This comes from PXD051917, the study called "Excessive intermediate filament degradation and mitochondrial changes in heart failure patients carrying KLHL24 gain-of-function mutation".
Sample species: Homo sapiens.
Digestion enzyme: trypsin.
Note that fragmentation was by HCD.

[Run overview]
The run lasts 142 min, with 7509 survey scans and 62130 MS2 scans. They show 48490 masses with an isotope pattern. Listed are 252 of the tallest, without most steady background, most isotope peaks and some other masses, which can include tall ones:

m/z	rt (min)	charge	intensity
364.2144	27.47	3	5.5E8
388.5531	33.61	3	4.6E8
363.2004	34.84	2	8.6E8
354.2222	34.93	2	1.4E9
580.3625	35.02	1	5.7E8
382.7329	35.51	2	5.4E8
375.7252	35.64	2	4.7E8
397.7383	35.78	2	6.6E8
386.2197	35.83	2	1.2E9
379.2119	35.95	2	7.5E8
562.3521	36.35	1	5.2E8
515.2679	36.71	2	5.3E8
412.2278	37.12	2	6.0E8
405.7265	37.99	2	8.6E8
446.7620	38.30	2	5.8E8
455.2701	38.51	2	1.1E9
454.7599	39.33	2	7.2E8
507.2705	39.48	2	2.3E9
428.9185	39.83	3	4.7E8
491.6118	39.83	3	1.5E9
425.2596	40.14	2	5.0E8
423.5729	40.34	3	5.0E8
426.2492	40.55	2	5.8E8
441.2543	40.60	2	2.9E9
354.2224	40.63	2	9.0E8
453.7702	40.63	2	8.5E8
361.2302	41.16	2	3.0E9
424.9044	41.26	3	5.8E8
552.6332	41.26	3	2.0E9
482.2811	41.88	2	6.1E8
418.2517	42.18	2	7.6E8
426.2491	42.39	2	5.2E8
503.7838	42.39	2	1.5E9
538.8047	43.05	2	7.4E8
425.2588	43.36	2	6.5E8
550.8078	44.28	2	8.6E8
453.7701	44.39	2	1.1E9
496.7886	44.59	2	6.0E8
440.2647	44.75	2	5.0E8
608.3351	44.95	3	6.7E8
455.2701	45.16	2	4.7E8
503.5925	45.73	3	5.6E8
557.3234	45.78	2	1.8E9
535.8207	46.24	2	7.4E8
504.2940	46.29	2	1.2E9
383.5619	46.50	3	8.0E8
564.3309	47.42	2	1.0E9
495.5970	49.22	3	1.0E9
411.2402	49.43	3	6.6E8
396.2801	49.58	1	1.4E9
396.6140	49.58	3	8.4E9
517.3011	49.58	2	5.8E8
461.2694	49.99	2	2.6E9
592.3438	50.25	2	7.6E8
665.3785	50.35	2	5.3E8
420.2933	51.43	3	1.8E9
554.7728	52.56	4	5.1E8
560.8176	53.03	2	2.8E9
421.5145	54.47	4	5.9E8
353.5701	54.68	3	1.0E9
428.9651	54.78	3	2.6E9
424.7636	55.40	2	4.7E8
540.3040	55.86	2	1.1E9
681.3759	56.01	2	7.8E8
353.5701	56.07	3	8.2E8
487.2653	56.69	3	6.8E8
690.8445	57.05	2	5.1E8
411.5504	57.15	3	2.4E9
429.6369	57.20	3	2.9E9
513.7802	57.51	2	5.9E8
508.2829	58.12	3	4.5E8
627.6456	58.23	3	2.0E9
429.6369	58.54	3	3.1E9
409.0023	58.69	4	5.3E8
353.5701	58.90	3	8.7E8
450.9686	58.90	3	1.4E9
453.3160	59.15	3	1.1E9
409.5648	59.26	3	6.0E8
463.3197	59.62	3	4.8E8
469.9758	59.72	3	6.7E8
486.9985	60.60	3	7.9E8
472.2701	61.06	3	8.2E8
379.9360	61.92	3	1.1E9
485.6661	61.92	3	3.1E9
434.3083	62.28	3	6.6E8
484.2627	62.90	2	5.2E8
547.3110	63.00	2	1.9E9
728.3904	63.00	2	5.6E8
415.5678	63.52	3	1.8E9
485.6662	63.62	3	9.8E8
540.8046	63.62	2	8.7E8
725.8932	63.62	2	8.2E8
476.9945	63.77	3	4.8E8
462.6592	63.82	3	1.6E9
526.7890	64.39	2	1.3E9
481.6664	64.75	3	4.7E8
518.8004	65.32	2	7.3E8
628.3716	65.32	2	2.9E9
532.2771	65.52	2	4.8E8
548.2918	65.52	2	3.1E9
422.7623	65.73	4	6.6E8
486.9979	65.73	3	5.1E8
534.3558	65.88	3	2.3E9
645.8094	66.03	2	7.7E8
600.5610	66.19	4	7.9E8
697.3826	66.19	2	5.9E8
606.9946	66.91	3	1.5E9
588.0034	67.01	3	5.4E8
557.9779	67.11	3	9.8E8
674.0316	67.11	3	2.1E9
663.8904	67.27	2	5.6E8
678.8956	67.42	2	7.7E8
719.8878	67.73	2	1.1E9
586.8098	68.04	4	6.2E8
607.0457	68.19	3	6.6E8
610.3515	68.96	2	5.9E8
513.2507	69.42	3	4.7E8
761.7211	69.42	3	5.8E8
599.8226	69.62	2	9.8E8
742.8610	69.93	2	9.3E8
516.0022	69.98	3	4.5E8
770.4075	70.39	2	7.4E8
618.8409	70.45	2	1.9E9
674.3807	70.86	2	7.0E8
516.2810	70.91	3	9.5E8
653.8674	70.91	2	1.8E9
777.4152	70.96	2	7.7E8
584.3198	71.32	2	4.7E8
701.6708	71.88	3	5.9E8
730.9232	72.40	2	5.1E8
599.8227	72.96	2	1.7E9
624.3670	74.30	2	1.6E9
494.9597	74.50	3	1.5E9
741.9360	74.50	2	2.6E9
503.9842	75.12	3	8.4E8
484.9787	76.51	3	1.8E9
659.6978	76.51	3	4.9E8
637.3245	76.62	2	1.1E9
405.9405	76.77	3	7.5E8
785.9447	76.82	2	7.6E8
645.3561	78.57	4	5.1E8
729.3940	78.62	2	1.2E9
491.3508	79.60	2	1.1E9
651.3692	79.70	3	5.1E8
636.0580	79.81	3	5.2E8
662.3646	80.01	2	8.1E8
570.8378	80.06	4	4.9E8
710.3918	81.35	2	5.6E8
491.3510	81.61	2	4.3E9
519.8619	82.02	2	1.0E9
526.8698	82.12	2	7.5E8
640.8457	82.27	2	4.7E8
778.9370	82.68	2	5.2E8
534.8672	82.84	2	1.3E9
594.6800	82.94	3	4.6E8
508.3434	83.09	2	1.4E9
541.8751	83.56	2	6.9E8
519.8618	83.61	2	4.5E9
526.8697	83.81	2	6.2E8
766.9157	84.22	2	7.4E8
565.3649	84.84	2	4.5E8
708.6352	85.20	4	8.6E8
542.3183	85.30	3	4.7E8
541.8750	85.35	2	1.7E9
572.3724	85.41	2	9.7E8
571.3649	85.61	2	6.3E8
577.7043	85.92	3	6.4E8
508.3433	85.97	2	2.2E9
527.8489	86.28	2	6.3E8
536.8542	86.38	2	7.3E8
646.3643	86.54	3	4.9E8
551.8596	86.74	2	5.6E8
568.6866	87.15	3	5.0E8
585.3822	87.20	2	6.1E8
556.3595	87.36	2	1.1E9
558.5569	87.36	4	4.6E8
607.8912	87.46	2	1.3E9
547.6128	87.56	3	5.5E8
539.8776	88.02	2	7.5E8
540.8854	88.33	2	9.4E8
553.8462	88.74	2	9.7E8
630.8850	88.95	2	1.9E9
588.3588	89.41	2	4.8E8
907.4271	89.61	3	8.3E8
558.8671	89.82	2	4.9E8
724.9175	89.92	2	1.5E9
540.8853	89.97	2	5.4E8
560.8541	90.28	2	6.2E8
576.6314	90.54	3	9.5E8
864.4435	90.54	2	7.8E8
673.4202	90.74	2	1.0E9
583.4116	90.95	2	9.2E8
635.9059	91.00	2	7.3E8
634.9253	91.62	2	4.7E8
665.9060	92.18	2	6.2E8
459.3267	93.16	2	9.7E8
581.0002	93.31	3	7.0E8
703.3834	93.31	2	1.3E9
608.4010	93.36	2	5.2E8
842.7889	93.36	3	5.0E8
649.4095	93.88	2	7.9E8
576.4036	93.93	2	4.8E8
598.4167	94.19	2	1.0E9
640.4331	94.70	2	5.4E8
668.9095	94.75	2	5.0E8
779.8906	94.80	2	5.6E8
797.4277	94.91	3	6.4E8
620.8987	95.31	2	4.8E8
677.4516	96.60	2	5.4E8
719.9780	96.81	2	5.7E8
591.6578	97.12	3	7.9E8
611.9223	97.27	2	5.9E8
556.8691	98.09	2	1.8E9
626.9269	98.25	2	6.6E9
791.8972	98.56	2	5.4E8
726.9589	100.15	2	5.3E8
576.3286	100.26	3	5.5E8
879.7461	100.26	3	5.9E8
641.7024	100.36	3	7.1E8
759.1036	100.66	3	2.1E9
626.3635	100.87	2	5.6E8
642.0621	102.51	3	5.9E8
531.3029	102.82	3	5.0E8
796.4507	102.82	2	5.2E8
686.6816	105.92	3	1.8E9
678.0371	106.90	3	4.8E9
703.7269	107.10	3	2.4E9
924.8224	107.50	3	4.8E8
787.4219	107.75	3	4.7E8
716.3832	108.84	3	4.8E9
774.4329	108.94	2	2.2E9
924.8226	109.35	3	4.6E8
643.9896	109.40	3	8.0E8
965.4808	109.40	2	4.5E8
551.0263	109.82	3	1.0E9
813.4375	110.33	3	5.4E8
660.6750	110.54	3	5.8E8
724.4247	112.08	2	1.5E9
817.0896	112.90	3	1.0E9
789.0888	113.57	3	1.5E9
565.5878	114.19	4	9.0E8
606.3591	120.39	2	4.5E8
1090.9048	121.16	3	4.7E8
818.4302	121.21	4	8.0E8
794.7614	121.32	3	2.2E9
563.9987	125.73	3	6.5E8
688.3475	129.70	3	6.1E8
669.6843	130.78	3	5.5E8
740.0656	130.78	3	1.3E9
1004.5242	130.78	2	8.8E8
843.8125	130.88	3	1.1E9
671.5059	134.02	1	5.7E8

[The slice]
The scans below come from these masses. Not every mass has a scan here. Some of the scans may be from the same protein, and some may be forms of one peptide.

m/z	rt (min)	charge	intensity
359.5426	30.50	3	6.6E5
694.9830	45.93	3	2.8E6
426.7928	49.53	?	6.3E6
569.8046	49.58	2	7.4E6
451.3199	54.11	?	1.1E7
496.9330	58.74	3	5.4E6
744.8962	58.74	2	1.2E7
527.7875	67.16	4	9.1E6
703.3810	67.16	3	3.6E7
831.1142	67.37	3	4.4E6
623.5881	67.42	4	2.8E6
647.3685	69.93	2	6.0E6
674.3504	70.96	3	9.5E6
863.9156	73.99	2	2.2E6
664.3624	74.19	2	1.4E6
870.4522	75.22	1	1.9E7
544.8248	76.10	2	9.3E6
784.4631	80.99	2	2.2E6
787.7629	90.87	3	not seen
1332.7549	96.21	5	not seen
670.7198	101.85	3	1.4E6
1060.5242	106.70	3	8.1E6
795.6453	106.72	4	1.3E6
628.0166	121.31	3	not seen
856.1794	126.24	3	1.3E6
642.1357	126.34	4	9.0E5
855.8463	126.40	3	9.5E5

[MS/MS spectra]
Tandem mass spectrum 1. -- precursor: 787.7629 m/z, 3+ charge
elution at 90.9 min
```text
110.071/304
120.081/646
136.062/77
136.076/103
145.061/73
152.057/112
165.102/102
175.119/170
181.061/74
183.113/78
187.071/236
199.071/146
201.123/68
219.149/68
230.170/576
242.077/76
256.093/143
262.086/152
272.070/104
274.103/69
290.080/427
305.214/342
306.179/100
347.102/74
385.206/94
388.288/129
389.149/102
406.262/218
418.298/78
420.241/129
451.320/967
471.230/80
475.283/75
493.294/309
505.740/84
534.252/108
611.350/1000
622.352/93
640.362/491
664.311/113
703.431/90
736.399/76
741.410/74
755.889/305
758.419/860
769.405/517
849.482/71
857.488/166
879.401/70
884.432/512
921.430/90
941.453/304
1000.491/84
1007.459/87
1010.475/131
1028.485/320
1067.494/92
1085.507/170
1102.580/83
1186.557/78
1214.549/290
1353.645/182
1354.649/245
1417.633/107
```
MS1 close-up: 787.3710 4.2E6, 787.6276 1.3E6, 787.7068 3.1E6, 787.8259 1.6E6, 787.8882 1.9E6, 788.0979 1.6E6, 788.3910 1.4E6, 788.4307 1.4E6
Assigned peaks:
m/z 451.320: y1
m/z 305.214: tag ion
m/z 420.241: b1
m/z 664.311: b3
m/z 849.482: y8++
Best hit: [+304.2071]-DEDEWK[+304.2071]ELEQK[+304.2071]
Confidence: good, 90%
Source protein: Protein CDV3 homolog (CDV3, Q9UKY7)
Likely interfering peptide: [+304.2071]-TSFEDGSGEC[+57.0215]EVFC[+57.0215]K[+304.2071], 3+, precursor 787.37. Ions: b2 493.294, y2 611.350, b3 640.362, y3 758.419, b4 769.405, y4 857.488, b5 884.432, b6 941.453, b7 1028.485, b8 1085.507, b9 1214.549

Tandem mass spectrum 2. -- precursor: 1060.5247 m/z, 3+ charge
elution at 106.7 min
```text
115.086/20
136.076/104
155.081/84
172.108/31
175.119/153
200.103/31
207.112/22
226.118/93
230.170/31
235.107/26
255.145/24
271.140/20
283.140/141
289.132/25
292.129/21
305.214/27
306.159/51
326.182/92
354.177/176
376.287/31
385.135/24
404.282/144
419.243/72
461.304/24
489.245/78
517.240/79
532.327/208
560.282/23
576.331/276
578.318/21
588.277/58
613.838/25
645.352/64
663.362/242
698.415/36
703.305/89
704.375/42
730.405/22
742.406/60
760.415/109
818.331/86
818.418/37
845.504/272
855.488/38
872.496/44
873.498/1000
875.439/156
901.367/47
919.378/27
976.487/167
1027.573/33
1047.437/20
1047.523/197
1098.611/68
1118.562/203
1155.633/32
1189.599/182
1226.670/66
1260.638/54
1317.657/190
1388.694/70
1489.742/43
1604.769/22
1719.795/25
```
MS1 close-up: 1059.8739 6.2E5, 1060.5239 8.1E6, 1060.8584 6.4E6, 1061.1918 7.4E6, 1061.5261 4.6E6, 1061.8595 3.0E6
Assigned peaks:
m/z 873.498: b6
m/z 576.331: b3
m/z 845.504: a6
m/z 663.362: b4
m/z 532.327: y4
m/z 1118.562: y11
m/z 1047.523: y10
m/z 1317.657: y14
m/z 1189.599: y12
m/z 354.177: int(PGAGA)
m/z 976.487: y9
m/z 875.439: y8
m/z 175.119: y1
m/z 404.282: b1
m/z 283.140: int(PGAG)
m/z 760.415: b5
m/z 136.076: immonium Y
m/z 226.118: int(PGA)
m/z 155.081: int(PG)
m/z 517.240: int(PGAGAY)
m/z 419.243: y3
m/z 1388.694: y15
m/z 1098.611: b9
m/z 1226.670: b11
m/z 645.352: b4-H2O
m/z 742.406: b5-H2O
m/z 1260.638: y13
m/z 306.159: y2
m/z 1489.742: y16
m/z 704.375: y6
m/z 855.488: b6-H2O
m/z 818.418: y7
m/z 1027.573: b8
m/z 1155.633: b10
m/z 376.287: a1
m/z 200.103: int(AGA)
m/z 305.214: tag ion
m/z 235.107: int(AY)
m/z 289.132: y2-NH3
m/z 1719.795: y18
m/z 461.304: b2
m/z 1604.769: y17
m/z 207.112: int(AY-CO)
m/z 292.129: int(GAY)
m/z 271.140: int(AGAA)
Best hit: [+304.2071]-VGDSPIPGAGAYADDTAGAAAATGNGDILMR
Confidence: firm, 99%
Source protein: N(4)-(beta-N-acetylglucosaminyl)-L-asparaginase (AGA, P20933)

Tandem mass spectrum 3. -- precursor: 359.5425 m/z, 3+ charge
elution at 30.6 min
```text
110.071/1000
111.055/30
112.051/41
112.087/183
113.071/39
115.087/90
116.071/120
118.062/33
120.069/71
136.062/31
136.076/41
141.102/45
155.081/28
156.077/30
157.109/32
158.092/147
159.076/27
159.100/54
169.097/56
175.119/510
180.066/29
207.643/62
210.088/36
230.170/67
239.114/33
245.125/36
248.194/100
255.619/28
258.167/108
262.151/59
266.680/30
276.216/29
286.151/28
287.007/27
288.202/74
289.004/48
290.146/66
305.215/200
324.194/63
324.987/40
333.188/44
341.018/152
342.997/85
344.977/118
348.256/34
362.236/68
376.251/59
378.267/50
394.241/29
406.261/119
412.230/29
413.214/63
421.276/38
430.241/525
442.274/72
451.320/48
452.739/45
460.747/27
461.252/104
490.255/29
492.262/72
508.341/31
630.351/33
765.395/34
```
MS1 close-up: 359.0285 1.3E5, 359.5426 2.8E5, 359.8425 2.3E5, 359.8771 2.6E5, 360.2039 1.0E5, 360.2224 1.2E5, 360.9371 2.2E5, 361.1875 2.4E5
Assigned peaks:
m/z 430.241: y4
m/z 175.119: y1
m/z 305.215: tag ion
m/z 112.087: immonium R-NH3
m/z 158.092: y1-NH3
m/z 258.167: b2-NH3++
m/z 324.194: b3++
m/z 413.214: y4-NH3
m/z 376.251: b1
m/z 262.151: y2
m/z 333.188: y3
m/z 245.125: y2-NH3
m/z 348.256: a1
m/z 630.351: b3-NH3
m/z 157.109: y1-H2O
m/z 266.680: b2++
m/z 412.230: y4-H2O
Best hit: [+304.2071]-ARDPASR
Confidence: firm, 99%
Source protein: Integrator complex subunit 6-like (INTS6L, Q5JSJ4) (or a close relative)

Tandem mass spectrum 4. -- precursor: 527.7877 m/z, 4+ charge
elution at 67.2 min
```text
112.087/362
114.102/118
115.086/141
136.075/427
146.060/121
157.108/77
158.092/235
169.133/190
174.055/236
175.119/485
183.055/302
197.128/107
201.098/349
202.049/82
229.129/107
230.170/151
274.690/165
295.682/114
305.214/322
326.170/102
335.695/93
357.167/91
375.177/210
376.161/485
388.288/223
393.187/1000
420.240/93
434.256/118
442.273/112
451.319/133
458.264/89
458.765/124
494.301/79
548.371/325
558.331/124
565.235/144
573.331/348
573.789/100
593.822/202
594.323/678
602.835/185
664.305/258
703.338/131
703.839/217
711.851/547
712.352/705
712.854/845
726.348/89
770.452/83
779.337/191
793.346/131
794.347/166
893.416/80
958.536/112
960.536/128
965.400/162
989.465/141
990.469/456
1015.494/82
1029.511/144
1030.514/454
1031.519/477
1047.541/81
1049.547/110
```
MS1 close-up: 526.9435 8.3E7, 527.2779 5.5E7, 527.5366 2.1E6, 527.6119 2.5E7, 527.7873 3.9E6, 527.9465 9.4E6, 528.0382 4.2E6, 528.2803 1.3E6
Assigned peaks:
m/z 136.075: immonium Y
m/z 548.371: y2
m/z 305.214: tag ion
m/z 664.305: b3
m/z 779.337: b4
m/z 274.690: y2++
m/z 965.400: b6
m/z 451.319: y1
m/z 420.240: b1
Best hit: [+304.2071]-DEDDADYK[+304.2071]PK[+304.2071]
Confidence: good, 90%
Source protein: DNA topoisomerase 1 (TOP1, P11387)

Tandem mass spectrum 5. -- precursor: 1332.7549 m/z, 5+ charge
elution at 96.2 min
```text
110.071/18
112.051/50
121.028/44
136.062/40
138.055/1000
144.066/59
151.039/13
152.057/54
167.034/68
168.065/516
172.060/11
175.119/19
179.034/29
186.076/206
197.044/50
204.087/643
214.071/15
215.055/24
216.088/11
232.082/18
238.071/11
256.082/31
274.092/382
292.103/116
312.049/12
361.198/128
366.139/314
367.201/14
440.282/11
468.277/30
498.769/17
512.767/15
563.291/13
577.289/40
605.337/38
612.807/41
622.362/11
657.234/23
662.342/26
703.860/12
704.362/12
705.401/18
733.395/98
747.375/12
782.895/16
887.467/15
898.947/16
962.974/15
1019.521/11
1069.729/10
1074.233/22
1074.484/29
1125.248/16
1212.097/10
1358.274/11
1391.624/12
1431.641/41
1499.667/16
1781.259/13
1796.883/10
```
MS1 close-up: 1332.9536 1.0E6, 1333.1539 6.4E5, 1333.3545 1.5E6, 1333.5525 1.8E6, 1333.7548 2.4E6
Assigned peaks: none
Best hit: not identified

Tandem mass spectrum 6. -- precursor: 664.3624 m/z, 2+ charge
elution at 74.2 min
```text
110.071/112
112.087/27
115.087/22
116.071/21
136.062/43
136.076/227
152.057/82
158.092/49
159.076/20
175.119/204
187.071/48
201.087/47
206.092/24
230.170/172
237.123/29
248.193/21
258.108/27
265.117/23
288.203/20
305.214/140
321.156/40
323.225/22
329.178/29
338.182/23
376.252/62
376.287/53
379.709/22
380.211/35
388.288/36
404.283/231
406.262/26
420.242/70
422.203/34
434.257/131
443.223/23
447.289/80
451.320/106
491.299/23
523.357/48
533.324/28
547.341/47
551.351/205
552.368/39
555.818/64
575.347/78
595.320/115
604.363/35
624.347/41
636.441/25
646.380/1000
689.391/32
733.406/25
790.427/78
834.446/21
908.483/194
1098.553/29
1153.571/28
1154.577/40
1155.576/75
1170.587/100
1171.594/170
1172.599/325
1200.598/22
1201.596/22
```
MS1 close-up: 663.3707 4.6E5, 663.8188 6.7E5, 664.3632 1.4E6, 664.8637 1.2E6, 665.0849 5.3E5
Assigned peaks:
m/z 136.076: immonium Y
m/z 175.119: y1
m/z 908.483: y8
m/z 305.214: tag ion
m/z 595.320: y5
m/z 790.427: b5
m/z 420.242: b1
m/z 158.092: y1-NH3
m/z 321.156: y2-NH3
m/z 604.363: b3
m/z 422.203: y3-NH3
m/z 533.324: b2
m/z 258.108: int(AEG)
m/z 112.087: immonium R-NH3
m/z 733.406: b4
m/z 338.182: y2
Best hit: [+304.2071]-DLAEGVTYR
Confidence: firm, 99%
Source protein: Protein sidekick-2 (SDK2, Q58EX2)

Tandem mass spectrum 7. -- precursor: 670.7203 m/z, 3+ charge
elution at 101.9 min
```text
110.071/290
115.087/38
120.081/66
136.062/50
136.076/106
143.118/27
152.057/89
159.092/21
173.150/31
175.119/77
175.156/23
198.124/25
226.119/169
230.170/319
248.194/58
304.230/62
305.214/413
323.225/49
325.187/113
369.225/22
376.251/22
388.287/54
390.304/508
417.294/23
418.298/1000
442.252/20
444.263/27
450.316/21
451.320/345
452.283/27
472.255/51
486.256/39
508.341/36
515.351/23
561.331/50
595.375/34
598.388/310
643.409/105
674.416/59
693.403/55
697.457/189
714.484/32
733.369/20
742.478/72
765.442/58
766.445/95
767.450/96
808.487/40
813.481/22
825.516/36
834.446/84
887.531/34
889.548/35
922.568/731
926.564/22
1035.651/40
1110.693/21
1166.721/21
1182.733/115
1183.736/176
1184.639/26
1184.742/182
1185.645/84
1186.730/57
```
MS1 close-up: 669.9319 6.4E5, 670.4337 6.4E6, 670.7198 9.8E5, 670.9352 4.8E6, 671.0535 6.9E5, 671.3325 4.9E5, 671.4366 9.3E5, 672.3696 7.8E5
Assigned peaks:
m/z 305.214: tag ion
m/z 451.320: y1
m/z 110.071: immonium H
m/z 136.076: immonium Y
m/z 834.446: b6
m/z 674.416: b5
m/z 561.331: b4
m/z 486.256: b7++
m/z 376.251: b1
m/z 926.564: y6
m/z 813.481: y5
Best hit: [+304.2071]-AGGALC[+57.0215]HILGAAYK[+304.2071]
Confidence: good, 90%
Source protein: SWI/SNF complex subunit SMARCC1 (SMARCC1, Q92922)

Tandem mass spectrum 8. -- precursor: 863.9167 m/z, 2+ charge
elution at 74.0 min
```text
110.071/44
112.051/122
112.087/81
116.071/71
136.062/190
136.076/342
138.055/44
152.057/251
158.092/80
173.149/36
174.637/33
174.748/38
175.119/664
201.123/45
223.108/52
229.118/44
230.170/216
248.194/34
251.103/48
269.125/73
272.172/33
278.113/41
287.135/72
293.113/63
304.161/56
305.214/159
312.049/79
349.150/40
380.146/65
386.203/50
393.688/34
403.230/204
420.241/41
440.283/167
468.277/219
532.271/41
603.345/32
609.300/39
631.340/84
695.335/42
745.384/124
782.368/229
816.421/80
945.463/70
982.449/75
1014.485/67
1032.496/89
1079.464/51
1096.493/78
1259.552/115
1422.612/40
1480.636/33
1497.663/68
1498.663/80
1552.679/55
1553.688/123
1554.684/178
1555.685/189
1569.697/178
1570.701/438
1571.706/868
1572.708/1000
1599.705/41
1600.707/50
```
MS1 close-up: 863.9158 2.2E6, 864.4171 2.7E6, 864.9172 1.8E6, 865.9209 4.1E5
Assigned peaks:
m/z 175.119: y1
m/z 136.076: immonium Y
m/z 782.368: y6
m/z 468.277: b1
m/z 403.230: y3
m/z 440.283: a1
m/z 305.214: tag ion
m/z 745.384: b3
m/z 1259.552: y10
m/z 1032.496: b6
m/z 631.340: b2
m/z 112.087: immonium R-NH3
m/z 816.421: b4
m/z 158.092: y1-NH3
m/z 1096.493: y9
m/z 982.449: y8
m/z 287.135: y2-NH3
m/z 945.463: b5
m/z 1014.485: b6-H2O
m/z 380.146: int(ESY)
m/z 304.161: y2
m/z 1079.464: y9-NH3
m/z 386.203: y3-NH3
m/z 695.335: y5
m/z 532.271: y4
m/z 349.150: int(YNA)
m/z 603.345: a2
Best hit: [+304.2071]-YYNAESYEVER
Confidence: firm, 99%
Source protein: ATP-binding cassette sub-family B member 6 (ABCB6, Q9NP58)

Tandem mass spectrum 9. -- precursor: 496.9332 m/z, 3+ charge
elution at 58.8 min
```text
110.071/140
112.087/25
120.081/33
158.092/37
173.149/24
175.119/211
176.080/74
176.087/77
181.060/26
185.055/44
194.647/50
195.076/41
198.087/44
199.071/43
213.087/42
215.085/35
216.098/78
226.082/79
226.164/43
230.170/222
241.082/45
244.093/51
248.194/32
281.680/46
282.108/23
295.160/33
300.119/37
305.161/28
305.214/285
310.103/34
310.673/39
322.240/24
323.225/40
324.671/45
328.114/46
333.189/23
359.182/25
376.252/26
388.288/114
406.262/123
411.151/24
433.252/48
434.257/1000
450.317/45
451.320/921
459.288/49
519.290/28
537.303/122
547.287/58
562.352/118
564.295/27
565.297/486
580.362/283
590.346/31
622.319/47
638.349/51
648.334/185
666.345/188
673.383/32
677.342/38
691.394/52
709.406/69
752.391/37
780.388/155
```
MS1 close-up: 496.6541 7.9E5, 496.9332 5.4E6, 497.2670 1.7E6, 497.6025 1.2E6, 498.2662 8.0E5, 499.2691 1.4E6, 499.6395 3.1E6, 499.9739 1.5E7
Assigned peaks:
m/z 434.257: b1
m/z 451.320: y1
m/z 565.297: b2
m/z 305.214: tag ion
m/z 580.362: y2
m/z 666.345: b3
m/z 648.334: b3-H2O
m/z 780.388: b4
m/z 406.262: a1
m/z 537.303: a2
m/z 562.352: y2-H2O
m/z 226.082: int(NE-H2O)
m/z 216.098: int(TN)
m/z 709.406: y3
m/z 547.287: b2-H2O
m/z 691.394: y3-H2O
m/z 638.349: a3
m/z 244.093: int(NE)
m/z 281.680: y2-H2O++
m/z 198.087: int(TN-H2O)
m/z 226.164: y1++
m/z 752.391: a4
Best hit: [+304.2071]-EMTNEEK[+304.2071]
Confidence: firm, 99%
Source protein: DNA topoisomerase 1 (TOP1, P11387)

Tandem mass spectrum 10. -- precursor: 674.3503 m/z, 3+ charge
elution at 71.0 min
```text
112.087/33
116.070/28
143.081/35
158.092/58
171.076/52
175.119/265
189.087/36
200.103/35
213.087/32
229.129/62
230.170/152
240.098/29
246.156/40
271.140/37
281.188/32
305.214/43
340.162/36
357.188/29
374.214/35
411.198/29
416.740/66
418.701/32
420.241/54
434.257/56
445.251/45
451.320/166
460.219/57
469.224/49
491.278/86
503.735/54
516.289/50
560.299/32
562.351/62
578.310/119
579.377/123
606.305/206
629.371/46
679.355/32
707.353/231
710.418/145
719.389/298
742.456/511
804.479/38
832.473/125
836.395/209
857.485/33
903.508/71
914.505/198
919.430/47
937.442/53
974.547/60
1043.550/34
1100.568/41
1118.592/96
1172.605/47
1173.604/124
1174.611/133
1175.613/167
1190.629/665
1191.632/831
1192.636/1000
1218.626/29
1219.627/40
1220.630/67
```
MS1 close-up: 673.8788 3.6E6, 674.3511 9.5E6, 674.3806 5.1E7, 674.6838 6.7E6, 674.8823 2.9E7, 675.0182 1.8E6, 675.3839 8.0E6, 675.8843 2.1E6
Assigned peaks:
m/z 707.353: b4
m/z 836.395: b5
m/z 451.320: y1
m/z 710.418: y3
m/z 579.377: y2
m/z 578.310: b3
m/z 491.278: b2
m/z 562.351: y2-NH3
m/z 420.241: b1
m/z 937.442: b6
m/z 919.430: b6-H2O
m/z 305.214: tag ion
m/z 679.355: a4
m/z 560.299: b3-H2O
Best hit: [+304.2071]-DASEETSTSVMQK[+304.2071]
Confidence: firm, 99%
Source protein: Nonsense-mediated mRNA decay factor SMG9 (SMG9, Q9H0W8)
Likely interfering peptide: [+304.2071]-EGDLIAAQAR, 2+, precursor 674.38. Ions: y1 175.119, y2 246.156, y3 374.214, y4 445.251, y5 516.289, b3 606.305, y6 629.371, b4 719.389, y7 742.456, b5 832.473, y8 857.485, b6 903.508, y9 914.505, b7 974.547

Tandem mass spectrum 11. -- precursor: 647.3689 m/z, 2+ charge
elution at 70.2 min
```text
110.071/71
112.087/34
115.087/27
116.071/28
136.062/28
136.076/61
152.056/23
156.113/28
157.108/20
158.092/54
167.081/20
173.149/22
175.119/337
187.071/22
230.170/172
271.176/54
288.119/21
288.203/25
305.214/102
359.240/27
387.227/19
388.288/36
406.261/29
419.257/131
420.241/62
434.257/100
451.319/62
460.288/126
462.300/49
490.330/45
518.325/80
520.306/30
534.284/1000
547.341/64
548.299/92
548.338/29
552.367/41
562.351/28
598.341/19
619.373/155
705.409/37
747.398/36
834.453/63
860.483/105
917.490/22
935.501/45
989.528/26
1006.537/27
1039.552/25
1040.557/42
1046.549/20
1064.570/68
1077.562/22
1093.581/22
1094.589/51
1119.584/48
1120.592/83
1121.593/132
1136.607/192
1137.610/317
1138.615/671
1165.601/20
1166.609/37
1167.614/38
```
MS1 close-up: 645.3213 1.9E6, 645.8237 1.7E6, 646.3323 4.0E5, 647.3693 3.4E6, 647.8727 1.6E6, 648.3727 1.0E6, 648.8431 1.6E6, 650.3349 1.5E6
Assigned peaks:
m/z 175.119: y1
m/z 460.288: y4
m/z 860.483: y8
m/z 305.214: tag ion
m/z 434.257: b1
m/z 547.341: b2
m/z 834.453: b5
m/z 271.176: y2-NH3
m/z 158.092: y1-NH3
m/z 935.501: b6
m/z 705.409: b4
m/z 747.398: y7
m/z 112.087: immonium R-NH3
m/z 406.261: a1
m/z 1006.537: b7
m/z 359.240: y3
m/z 288.203: y2
m/z 917.490: b6-H2O
m/z 288.119: int(TGE)
m/z 157.108: y1-H2O
Best hit: [+304.2071]-EITGETALR
Confidence: firm, 99%
Source protein: Integrator complex subunit 6-like (INTS6L, Q5JSJ4)

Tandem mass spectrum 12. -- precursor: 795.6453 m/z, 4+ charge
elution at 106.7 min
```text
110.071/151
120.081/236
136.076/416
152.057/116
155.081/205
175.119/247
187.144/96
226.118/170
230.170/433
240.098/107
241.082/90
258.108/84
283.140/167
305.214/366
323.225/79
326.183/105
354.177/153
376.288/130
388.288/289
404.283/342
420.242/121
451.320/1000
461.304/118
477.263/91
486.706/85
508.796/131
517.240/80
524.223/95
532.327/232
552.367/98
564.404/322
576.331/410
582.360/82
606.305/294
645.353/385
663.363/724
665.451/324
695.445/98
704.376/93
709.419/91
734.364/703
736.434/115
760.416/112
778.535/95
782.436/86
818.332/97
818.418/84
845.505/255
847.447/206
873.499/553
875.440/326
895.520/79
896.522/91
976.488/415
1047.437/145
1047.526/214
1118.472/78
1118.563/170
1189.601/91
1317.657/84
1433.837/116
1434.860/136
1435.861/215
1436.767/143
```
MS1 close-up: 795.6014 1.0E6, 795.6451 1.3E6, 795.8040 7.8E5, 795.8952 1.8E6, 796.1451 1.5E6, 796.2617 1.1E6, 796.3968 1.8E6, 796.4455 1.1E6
The same neutral mass as scan 2, at another charge and at about the same time. Shared peaks include scan 2's y6, y7, y8, y9, y10, y11, y12 and y14.
Assigned peaks:
m/z 663.363: b4
m/z 873.499: b6
m/z 136.076: immonium Y
m/z 976.488: y9
m/z 576.331: b3
m/z 645.353: b4-H2O
m/z 305.214: tag ion
m/z 404.283: b1
m/z 875.440: y8
m/z 845.505: a6
m/z 175.119: y1
m/z 532.327: y4
m/z 1047.526: y10
m/z 226.118: int(PGA)
m/z 1118.563: y11
m/z 283.140: int(PGAG)
m/z 354.177: int(PGAGA)
m/z 376.288: a1
m/z 461.304: b2
m/z 760.416: b5
m/z 704.376: y6
m/z 1189.601: y12
m/z 1317.657: y14
m/z 818.418: y7
m/z 517.240: int(PGAGAY)
Best hit: [+304.2071]-VGDSPIPGAGAYADDTAGAAAATGNGDILMR
Confidence: firm, 99%
Source protein: N(4)-(beta-N-acetylglucosaminyl)-L-asparaginase (AGA, P20933)

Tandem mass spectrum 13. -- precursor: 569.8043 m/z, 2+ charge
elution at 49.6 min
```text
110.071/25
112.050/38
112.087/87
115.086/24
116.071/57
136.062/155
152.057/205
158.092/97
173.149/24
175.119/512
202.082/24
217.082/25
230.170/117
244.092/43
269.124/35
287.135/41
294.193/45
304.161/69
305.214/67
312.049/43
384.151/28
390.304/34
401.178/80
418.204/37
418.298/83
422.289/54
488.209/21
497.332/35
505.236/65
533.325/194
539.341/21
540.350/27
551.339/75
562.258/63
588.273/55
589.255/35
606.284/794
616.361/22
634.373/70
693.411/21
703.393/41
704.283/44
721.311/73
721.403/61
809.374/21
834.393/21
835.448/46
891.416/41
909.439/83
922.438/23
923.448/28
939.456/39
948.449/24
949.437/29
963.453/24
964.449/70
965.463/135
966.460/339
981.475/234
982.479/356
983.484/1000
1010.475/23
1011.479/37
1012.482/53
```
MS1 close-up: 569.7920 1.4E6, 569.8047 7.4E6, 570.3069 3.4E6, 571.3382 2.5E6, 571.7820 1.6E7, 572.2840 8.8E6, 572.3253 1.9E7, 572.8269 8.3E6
Assigned peaks:
m/z 606.284: y5
m/z 175.119: y1
m/z 533.325: b2
m/z 158.092: y1-NH3
m/z 112.087: immonium R-NH3
m/z 418.298: b1
m/z 401.178: y3-NH3
m/z 721.311: y6
m/z 634.373: b3
m/z 304.161: y2
m/z 305.214: tag ion
m/z 505.236: y4
m/z 721.403: b4
m/z 588.273: y5-H2O
m/z 835.448: b5
m/z 704.283: y6-NH3
m/z 703.393: b4-H2O
m/z 287.135: y2-NH3
m/z 418.204: y3
m/z 589.255: y5-NH3
m/z 390.304: a1
m/z 616.361: b3-H2O
m/z 488.209: y4-NH3
m/z 693.411: a4
Best hit: [+304.2071]-LDTSNER
Confidence: firm, 99%
Source protein: ATP-binding cassette sub-family B member 6 (ABCB6, Q9NP58) (or a close relative)

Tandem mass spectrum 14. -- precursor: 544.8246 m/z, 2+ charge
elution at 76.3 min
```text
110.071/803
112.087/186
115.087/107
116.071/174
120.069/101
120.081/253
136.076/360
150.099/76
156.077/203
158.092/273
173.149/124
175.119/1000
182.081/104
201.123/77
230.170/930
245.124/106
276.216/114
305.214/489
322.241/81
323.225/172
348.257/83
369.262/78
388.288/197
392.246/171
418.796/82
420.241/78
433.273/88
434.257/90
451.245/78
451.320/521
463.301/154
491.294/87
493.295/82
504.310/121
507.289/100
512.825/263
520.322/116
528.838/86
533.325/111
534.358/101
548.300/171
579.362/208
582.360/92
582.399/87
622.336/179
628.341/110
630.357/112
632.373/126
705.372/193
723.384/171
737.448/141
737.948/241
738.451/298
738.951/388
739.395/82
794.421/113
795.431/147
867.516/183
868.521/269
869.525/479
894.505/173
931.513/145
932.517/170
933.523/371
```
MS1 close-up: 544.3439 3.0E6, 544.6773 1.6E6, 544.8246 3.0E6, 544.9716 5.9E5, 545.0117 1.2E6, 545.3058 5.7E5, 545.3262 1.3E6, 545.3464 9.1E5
Assigned peaks: none
Best hit: no peptide assigned

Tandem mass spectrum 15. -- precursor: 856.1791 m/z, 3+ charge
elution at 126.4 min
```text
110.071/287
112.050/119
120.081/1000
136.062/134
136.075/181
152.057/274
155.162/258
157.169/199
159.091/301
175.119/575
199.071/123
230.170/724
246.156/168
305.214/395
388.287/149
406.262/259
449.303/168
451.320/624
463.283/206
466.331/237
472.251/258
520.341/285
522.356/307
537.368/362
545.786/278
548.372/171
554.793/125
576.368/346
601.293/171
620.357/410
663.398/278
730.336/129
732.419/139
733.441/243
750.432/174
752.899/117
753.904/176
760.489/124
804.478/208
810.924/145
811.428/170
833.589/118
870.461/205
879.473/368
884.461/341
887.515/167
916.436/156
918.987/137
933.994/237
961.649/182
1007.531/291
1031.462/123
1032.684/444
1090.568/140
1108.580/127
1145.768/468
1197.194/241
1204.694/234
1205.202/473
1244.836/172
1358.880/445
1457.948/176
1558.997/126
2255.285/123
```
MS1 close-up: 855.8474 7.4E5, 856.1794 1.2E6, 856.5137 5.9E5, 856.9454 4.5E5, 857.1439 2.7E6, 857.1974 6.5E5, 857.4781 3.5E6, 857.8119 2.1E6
Assigned peaks:
m/z 175.119: y1
m/z 1145.768: y7
m/z 1358.880: y9
m/z 1032.684: y6
m/z 305.214: tag ion
m/z 879.473: b6
m/z 576.368: b3
m/z 1007.531: b7
m/z 663.398: b4
m/z 406.262: b1
m/z 463.283: b2
m/z 961.649: y5
m/z 1457.948: y10
m/z 750.432: b5
m/z 1244.836: y8
m/z 548.372: a3
m/z 1090.568: b8-H2O
m/z 732.419: b5-H2O
m/z 1108.580: b8
m/z 1558.997: y11
m/z 833.589: y4
Best hit: [+304.2071]-TGLSSEQTVNVLAQILK[+304.2071]R selected as M+1
Confidence: firm, 99%
Source protein: General transcription factor IIF subunit 1 (GTF2F1, P35269)

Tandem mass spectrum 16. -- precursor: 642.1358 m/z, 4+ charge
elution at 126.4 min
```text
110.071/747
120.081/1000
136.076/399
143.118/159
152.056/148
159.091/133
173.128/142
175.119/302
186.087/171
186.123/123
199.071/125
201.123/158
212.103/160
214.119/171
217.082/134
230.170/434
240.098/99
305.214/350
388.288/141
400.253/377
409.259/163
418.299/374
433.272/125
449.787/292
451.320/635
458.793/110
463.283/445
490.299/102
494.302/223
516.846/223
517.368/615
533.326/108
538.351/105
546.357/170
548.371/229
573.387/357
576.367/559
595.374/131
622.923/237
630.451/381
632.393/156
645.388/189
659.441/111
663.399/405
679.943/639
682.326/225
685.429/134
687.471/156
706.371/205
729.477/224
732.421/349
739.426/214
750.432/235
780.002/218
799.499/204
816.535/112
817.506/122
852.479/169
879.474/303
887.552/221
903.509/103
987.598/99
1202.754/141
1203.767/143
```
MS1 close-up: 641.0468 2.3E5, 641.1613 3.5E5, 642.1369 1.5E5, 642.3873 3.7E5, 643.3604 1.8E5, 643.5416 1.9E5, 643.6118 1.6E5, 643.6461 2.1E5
Assigned peaks:
m/z 679.943: y9++
m/z 576.367: b3
m/z 463.283: b2
m/z 663.399: b4
m/z 573.387: y7++
m/z 305.214: tag ion
m/z 732.421: b5-H2O
m/z 879.474: b6
m/z 175.119: y1
m/z 622.923: y8++
m/z 750.432: b5
m/z 548.371: a3
m/z 729.477: y10++
m/z 516.846: y6++
m/z 780.002: y11++
m/z 645.388: b4-H2O
Best hit: [+304.2071]-TGLSSEQTVNVLAQILK[+304.2071]R
Confidence: firm, 99%
Source protein: General transcription factor IIF subunit 1 (GTF2F1, P35269)

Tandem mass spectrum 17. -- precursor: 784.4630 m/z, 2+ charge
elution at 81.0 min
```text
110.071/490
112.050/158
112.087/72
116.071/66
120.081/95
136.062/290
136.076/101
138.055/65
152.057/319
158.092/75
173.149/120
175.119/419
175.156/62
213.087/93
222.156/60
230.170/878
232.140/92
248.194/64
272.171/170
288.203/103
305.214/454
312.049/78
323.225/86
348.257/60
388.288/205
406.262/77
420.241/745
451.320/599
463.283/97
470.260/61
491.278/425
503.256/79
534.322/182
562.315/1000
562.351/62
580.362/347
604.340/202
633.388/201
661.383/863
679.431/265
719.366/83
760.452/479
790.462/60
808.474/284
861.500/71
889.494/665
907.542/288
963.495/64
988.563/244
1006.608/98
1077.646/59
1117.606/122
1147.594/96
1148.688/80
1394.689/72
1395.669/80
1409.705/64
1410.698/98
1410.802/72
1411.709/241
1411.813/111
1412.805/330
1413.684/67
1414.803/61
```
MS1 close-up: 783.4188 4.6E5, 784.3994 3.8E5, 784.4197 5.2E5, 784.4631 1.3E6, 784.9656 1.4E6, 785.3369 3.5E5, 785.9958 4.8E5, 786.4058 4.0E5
Assigned peaks:
m/z 562.315: b3
m/z 661.383: b4
m/z 420.241: b1
m/z 889.494: b6
m/z 451.320: y1
m/z 760.452: b5
m/z 305.214: tag ion
m/z 491.278: b2
m/z 580.362: y2
m/z 907.542: y5
m/z 808.474: y4
m/z 679.431: y3
m/z 988.563: b7
m/z 633.388: a4
m/z 534.322: a3
m/z 1117.606: b8
m/z 1006.608: y6
m/z 463.283: a2
m/z 1148.688: y8
m/z 861.500: a6
m/z 562.351: y2-H2O
m/z 790.462: y4-H2O
m/z 1077.646: y7
Best hit: [+304.2071]-DAAVVEVEK[+304.2071]
Confidence: firm, 99%
Source protein: Protein sidekick-2 (SDK2, Q58EX2)

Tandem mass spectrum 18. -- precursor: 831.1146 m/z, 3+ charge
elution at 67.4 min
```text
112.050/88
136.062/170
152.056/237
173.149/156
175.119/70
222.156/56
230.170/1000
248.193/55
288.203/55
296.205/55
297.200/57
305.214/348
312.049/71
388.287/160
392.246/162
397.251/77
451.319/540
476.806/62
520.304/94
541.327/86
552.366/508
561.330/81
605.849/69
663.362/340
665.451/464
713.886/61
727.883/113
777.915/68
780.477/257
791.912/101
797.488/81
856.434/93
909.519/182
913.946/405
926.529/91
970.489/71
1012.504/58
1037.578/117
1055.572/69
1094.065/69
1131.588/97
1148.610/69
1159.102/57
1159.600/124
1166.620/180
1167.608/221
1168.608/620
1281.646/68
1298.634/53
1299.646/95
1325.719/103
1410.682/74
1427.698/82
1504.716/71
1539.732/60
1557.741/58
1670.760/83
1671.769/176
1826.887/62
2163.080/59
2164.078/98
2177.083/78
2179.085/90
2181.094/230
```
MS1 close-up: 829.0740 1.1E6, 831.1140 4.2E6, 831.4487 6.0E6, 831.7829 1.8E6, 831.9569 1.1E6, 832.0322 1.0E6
Assigned peaks:
m/z 451.319: y1
m/z 552.366: y2
m/z 665.451: y3
m/z 913.946: b10++
m/z 305.214: tag ion
m/z 663.362: b6++
m/z 780.477: y4
m/z 909.519: y5
m/z 1166.620: y7
m/z 392.246: b1
m/z 1037.578: y6
m/z 727.883: b7++
m/z 1325.719: b6
m/z 791.912: b8++
m/z 520.304: b2
m/z 856.434: b9++
m/z 541.327: b4++
m/z 1410.682: y9
m/z 970.489: b11++
m/z 1148.610: y7-H2O
m/z 605.849: b5++
m/z 1281.646: y8
m/z 1826.887: b10
m/z 476.806: b3++
m/z 1539.732: y10
m/z 1012.504: b12-NH3++
Best hit: [+304.2071]-SQK[+304.2071]EEDEQEDLTK[+304.2071]
Confidence: firm, 99%
Source protein: SWI/SNF complex subunit SMARCC1 (SMARCC1, Q92922)

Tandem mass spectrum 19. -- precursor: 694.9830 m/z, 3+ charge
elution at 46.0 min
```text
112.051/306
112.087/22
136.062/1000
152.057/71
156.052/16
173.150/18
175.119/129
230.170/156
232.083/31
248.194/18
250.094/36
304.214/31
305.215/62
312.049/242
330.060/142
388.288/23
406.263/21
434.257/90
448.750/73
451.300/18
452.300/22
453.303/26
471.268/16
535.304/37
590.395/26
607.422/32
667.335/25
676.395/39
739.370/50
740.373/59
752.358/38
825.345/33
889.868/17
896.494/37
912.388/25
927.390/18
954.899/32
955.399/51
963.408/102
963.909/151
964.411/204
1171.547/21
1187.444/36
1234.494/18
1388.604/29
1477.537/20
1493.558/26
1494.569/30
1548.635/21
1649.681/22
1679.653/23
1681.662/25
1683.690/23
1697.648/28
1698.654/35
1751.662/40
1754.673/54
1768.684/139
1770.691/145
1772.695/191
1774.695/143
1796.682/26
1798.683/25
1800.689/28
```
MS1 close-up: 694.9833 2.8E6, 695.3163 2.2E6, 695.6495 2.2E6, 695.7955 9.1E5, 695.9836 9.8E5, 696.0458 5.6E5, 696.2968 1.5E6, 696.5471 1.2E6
Assigned peaks:
m/z 175.119: y1
m/z 434.257: b1
m/z 448.750: y4++
m/z 305.215: tag ion
m/z 752.358: b4
m/z 535.304: b2
m/z 896.494: y4
m/z 1187.444: b7
m/z 825.345: y10++
m/z 607.422: y2
m/z 304.214: y2++
m/z 1388.604: y8
m/z 590.395: y2-NH3
m/z 667.335: a3
m/z 912.388: b5
m/z 1649.681: y10
m/z 112.087: immonium R-NH3
m/z 1548.635: y9
m/z 1171.547: y6
m/z 406.263: a1
Best hit: [+304.2071]-ETC[+57.0215]GC[+57.0215]C[+57.0215]DC[+57.0215]EK[+304.2071]R
Confidence: firm, 99%
Source protein: Collagen alpha-2(VI) chain (COL6A2, P12110)

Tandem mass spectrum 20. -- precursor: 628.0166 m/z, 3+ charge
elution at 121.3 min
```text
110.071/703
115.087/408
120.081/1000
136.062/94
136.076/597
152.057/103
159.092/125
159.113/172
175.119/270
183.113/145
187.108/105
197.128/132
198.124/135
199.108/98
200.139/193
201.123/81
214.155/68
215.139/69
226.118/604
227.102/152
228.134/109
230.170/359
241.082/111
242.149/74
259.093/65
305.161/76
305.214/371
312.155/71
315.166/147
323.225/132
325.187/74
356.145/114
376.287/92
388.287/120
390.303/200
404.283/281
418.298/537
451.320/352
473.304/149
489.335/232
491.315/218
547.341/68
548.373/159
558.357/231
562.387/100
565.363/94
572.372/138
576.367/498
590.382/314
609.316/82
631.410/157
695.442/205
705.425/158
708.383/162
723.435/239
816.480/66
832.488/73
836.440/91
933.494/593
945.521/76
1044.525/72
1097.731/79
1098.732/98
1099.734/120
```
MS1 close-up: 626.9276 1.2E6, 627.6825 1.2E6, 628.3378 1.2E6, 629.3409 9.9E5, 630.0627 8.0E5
Assigned peaks:
m/z 120.081: immonium F
m/z 933.494: y7
m/z 418.298: b1
m/z 576.367: b3
m/z 305.214: tag ion
m/z 175.119: y1
m/z 723.435: b4
m/z 489.335: b2
m/z 558.357: b3-H2O
m/z 695.442: a4
m/z 390.303: a1
m/z 708.383: y5
m/z 548.373: a3
m/z 705.425: b4-H2O
m/z 159.092: immonium W
m/z 836.440: y6
m/z 609.316: y4
m/z 305.161: y4++
m/z 325.187: int(PQV)
m/z 1044.525: y8-NH3
Best hit: [+304.2071]-IASFPQPQVTWFR selected as M+1
Confidence: firm, 99%
Source protein: Protein sidekick-2 (SDK2, Q58EX2)

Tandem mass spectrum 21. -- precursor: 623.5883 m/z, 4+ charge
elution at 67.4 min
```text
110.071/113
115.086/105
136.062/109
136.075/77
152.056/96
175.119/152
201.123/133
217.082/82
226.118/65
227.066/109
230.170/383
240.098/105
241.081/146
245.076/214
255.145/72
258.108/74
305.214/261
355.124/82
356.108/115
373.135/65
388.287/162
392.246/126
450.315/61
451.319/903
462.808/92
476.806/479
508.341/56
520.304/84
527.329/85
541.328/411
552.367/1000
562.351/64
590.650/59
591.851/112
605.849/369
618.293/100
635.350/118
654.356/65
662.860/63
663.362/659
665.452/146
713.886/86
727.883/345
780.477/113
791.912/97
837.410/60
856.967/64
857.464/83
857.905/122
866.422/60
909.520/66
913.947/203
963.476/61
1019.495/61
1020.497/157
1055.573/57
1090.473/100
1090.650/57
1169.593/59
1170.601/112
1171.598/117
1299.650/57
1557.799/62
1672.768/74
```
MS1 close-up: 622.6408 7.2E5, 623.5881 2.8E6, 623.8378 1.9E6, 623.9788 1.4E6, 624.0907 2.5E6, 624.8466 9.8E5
Same neutral mass as scan 18, in a different charge state and at about the same time. Shared peaks include that scan's b7++, b8++, b10++, y1, y2, y3, y4 and y5.
Assigned peaks:
m/z 552.367: y2
m/z 451.319: y1
m/z 663.362: b6++
m/z 476.806: b3++
m/z 541.328: b4++
m/z 605.849: b5++
m/z 727.883: b7++
m/z 305.214: tag ion
m/z 245.076: int(ED)
m/z 913.947: b10++
m/z 665.452: y3
m/z 392.246: b1
m/z 780.477: y4
m/z 227.066: int(ED-H2O)
m/z 240.098: int(EQ-H2O)
m/z 791.912: b8++
m/z 520.304: b2
m/z 217.082: int(ED-CO)
m/z 355.124: int(DEQ-H2O)
m/z 258.108: int(EQ)
m/z 909.520: y5
m/z 373.135: int(DEQ)
m/z 654.356: b6-H2O++
m/z 562.351: int(K[+304.2071]E)
Best hit: [+304.2071]-SQK[+304.2071]EEDEQEDLTK[+304.2071]
Confidence: firm, 99%
Source protein: SWI/SNF complex subunit SMARCC1 (SMARCC1, Q92922)

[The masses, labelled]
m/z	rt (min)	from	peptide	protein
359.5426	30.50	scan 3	[+304.2071]-ARDPASR	INTS6L (or a close relative)
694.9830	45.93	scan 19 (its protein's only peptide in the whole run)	[+304.2071]-ETC[+57.0215]GC[+57.0215]C[+57.0215]DC[+57.0215]EK[+304.2071]R	COL6A2 (rests on one peptide)
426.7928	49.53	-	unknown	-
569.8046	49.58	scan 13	[+304.2071]-LDTSNER	ABCB6 (or a close relative)
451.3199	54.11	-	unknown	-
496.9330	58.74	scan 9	[+304.2071]-EMTNEEK[+304.2071]	TOP1
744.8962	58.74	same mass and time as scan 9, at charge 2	[+304.2071]-EMTNEEK[+304.2071]	TOP1
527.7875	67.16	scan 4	[+304.2071]-DEDDADYK[+304.2071]PK[+304.2071]	TOP1
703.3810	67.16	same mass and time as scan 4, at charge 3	[+304.2071]-DEDDADYK[+304.2071]PK[+304.2071]	TOP1
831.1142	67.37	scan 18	[+304.2071]-SQK[+304.2071]EEDEQEDLTK[+304.2071]	SMARCC1
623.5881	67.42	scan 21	[+304.2071]-SQK[+304.2071]EEDEQEDLTK[+304.2071]	SMARCC1
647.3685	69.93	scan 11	[+304.2071]-EITGETALR	INTS6L
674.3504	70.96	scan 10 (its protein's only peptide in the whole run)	[+304.2071]-DASEETSTSVMQK[+304.2071]	SMG9 (rests on one peptide)
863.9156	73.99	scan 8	[+304.2071]-YYNAESYEVER	ABCB6
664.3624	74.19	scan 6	[+304.2071]-DLAEGVTYR	SDK2
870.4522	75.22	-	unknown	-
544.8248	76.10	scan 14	unknown	-
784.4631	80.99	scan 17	[+304.2071]-DAAVVEVEK[+304.2071]	SDK2
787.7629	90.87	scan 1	[+304.2071]-DEDEWK[+304.2071]ELEQK[+304.2071]	CDV3
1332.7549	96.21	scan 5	unknown	-
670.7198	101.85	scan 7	[+304.2071]-AGGALC[+57.0215]HILGAAYK[+304.2071]	SMARCC1
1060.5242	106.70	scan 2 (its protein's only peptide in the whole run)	[+304.2071]-VGDSPIPGAGAYADDTAGAAAATGNGDILMR	AGA (rests on one peptide)
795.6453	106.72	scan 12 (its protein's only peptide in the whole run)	[+304.2071]-VGDSPIPGAGAYADDTAGAAAATGNGDILMR	AGA (rests on one peptide)
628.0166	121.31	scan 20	[+304.2071]-IASFPQPQVTWFR selected as M+1	SDK2
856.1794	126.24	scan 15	[+304.2071]-TGLSSEQTVNVLAQILK[+304.2071]R selected as M+1	GTF2F1
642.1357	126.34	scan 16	[+304.2071]-TGLSSEQTVNVLAQILK[+304.2071]R	GTF2F1
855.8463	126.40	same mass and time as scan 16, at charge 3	[+304.2071]-TGLSSEQTVNVLAQILK[+304.2071]R	GTF2F1

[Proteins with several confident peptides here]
- Scans 3 and 11: 2 peptides of Integrator complex subunit 6-like (INTS6L, Q5JSJ4). These scans cover residues 40-46 and 475-483 of its 861 residues. 1 of the peptides could also come from a close relative.
- Scans 4 and 9: 2 peptides of DNA topoisomerase 1 (TOP1, P11387). These scans cover residues 141-150 and 285-291 of its 765 residues.
- Scans 6, 17 and 20: 3 peptides of Protein sidekick-2 (SDK2, Q58EX2). These scans cover residues 137-149, 345-353 and 1790-1798 of its 2172 residues.
- Scans 7, 18 and 21: 2 peptides of SWI/SNF complex subunit SMARCC1 (SMARCC1, Q92922). These scans cover residues 114-127 and 357-369 of its 1105 residues.
- Scans 8 and 13: 2 peptides of ATP-binding cassette sub-family B member 6 (ABCB6, Q9NP58). These scans cover residues 465-475 and 757-763 of its 842 residues. 1 of the peptides could also come from a close relative.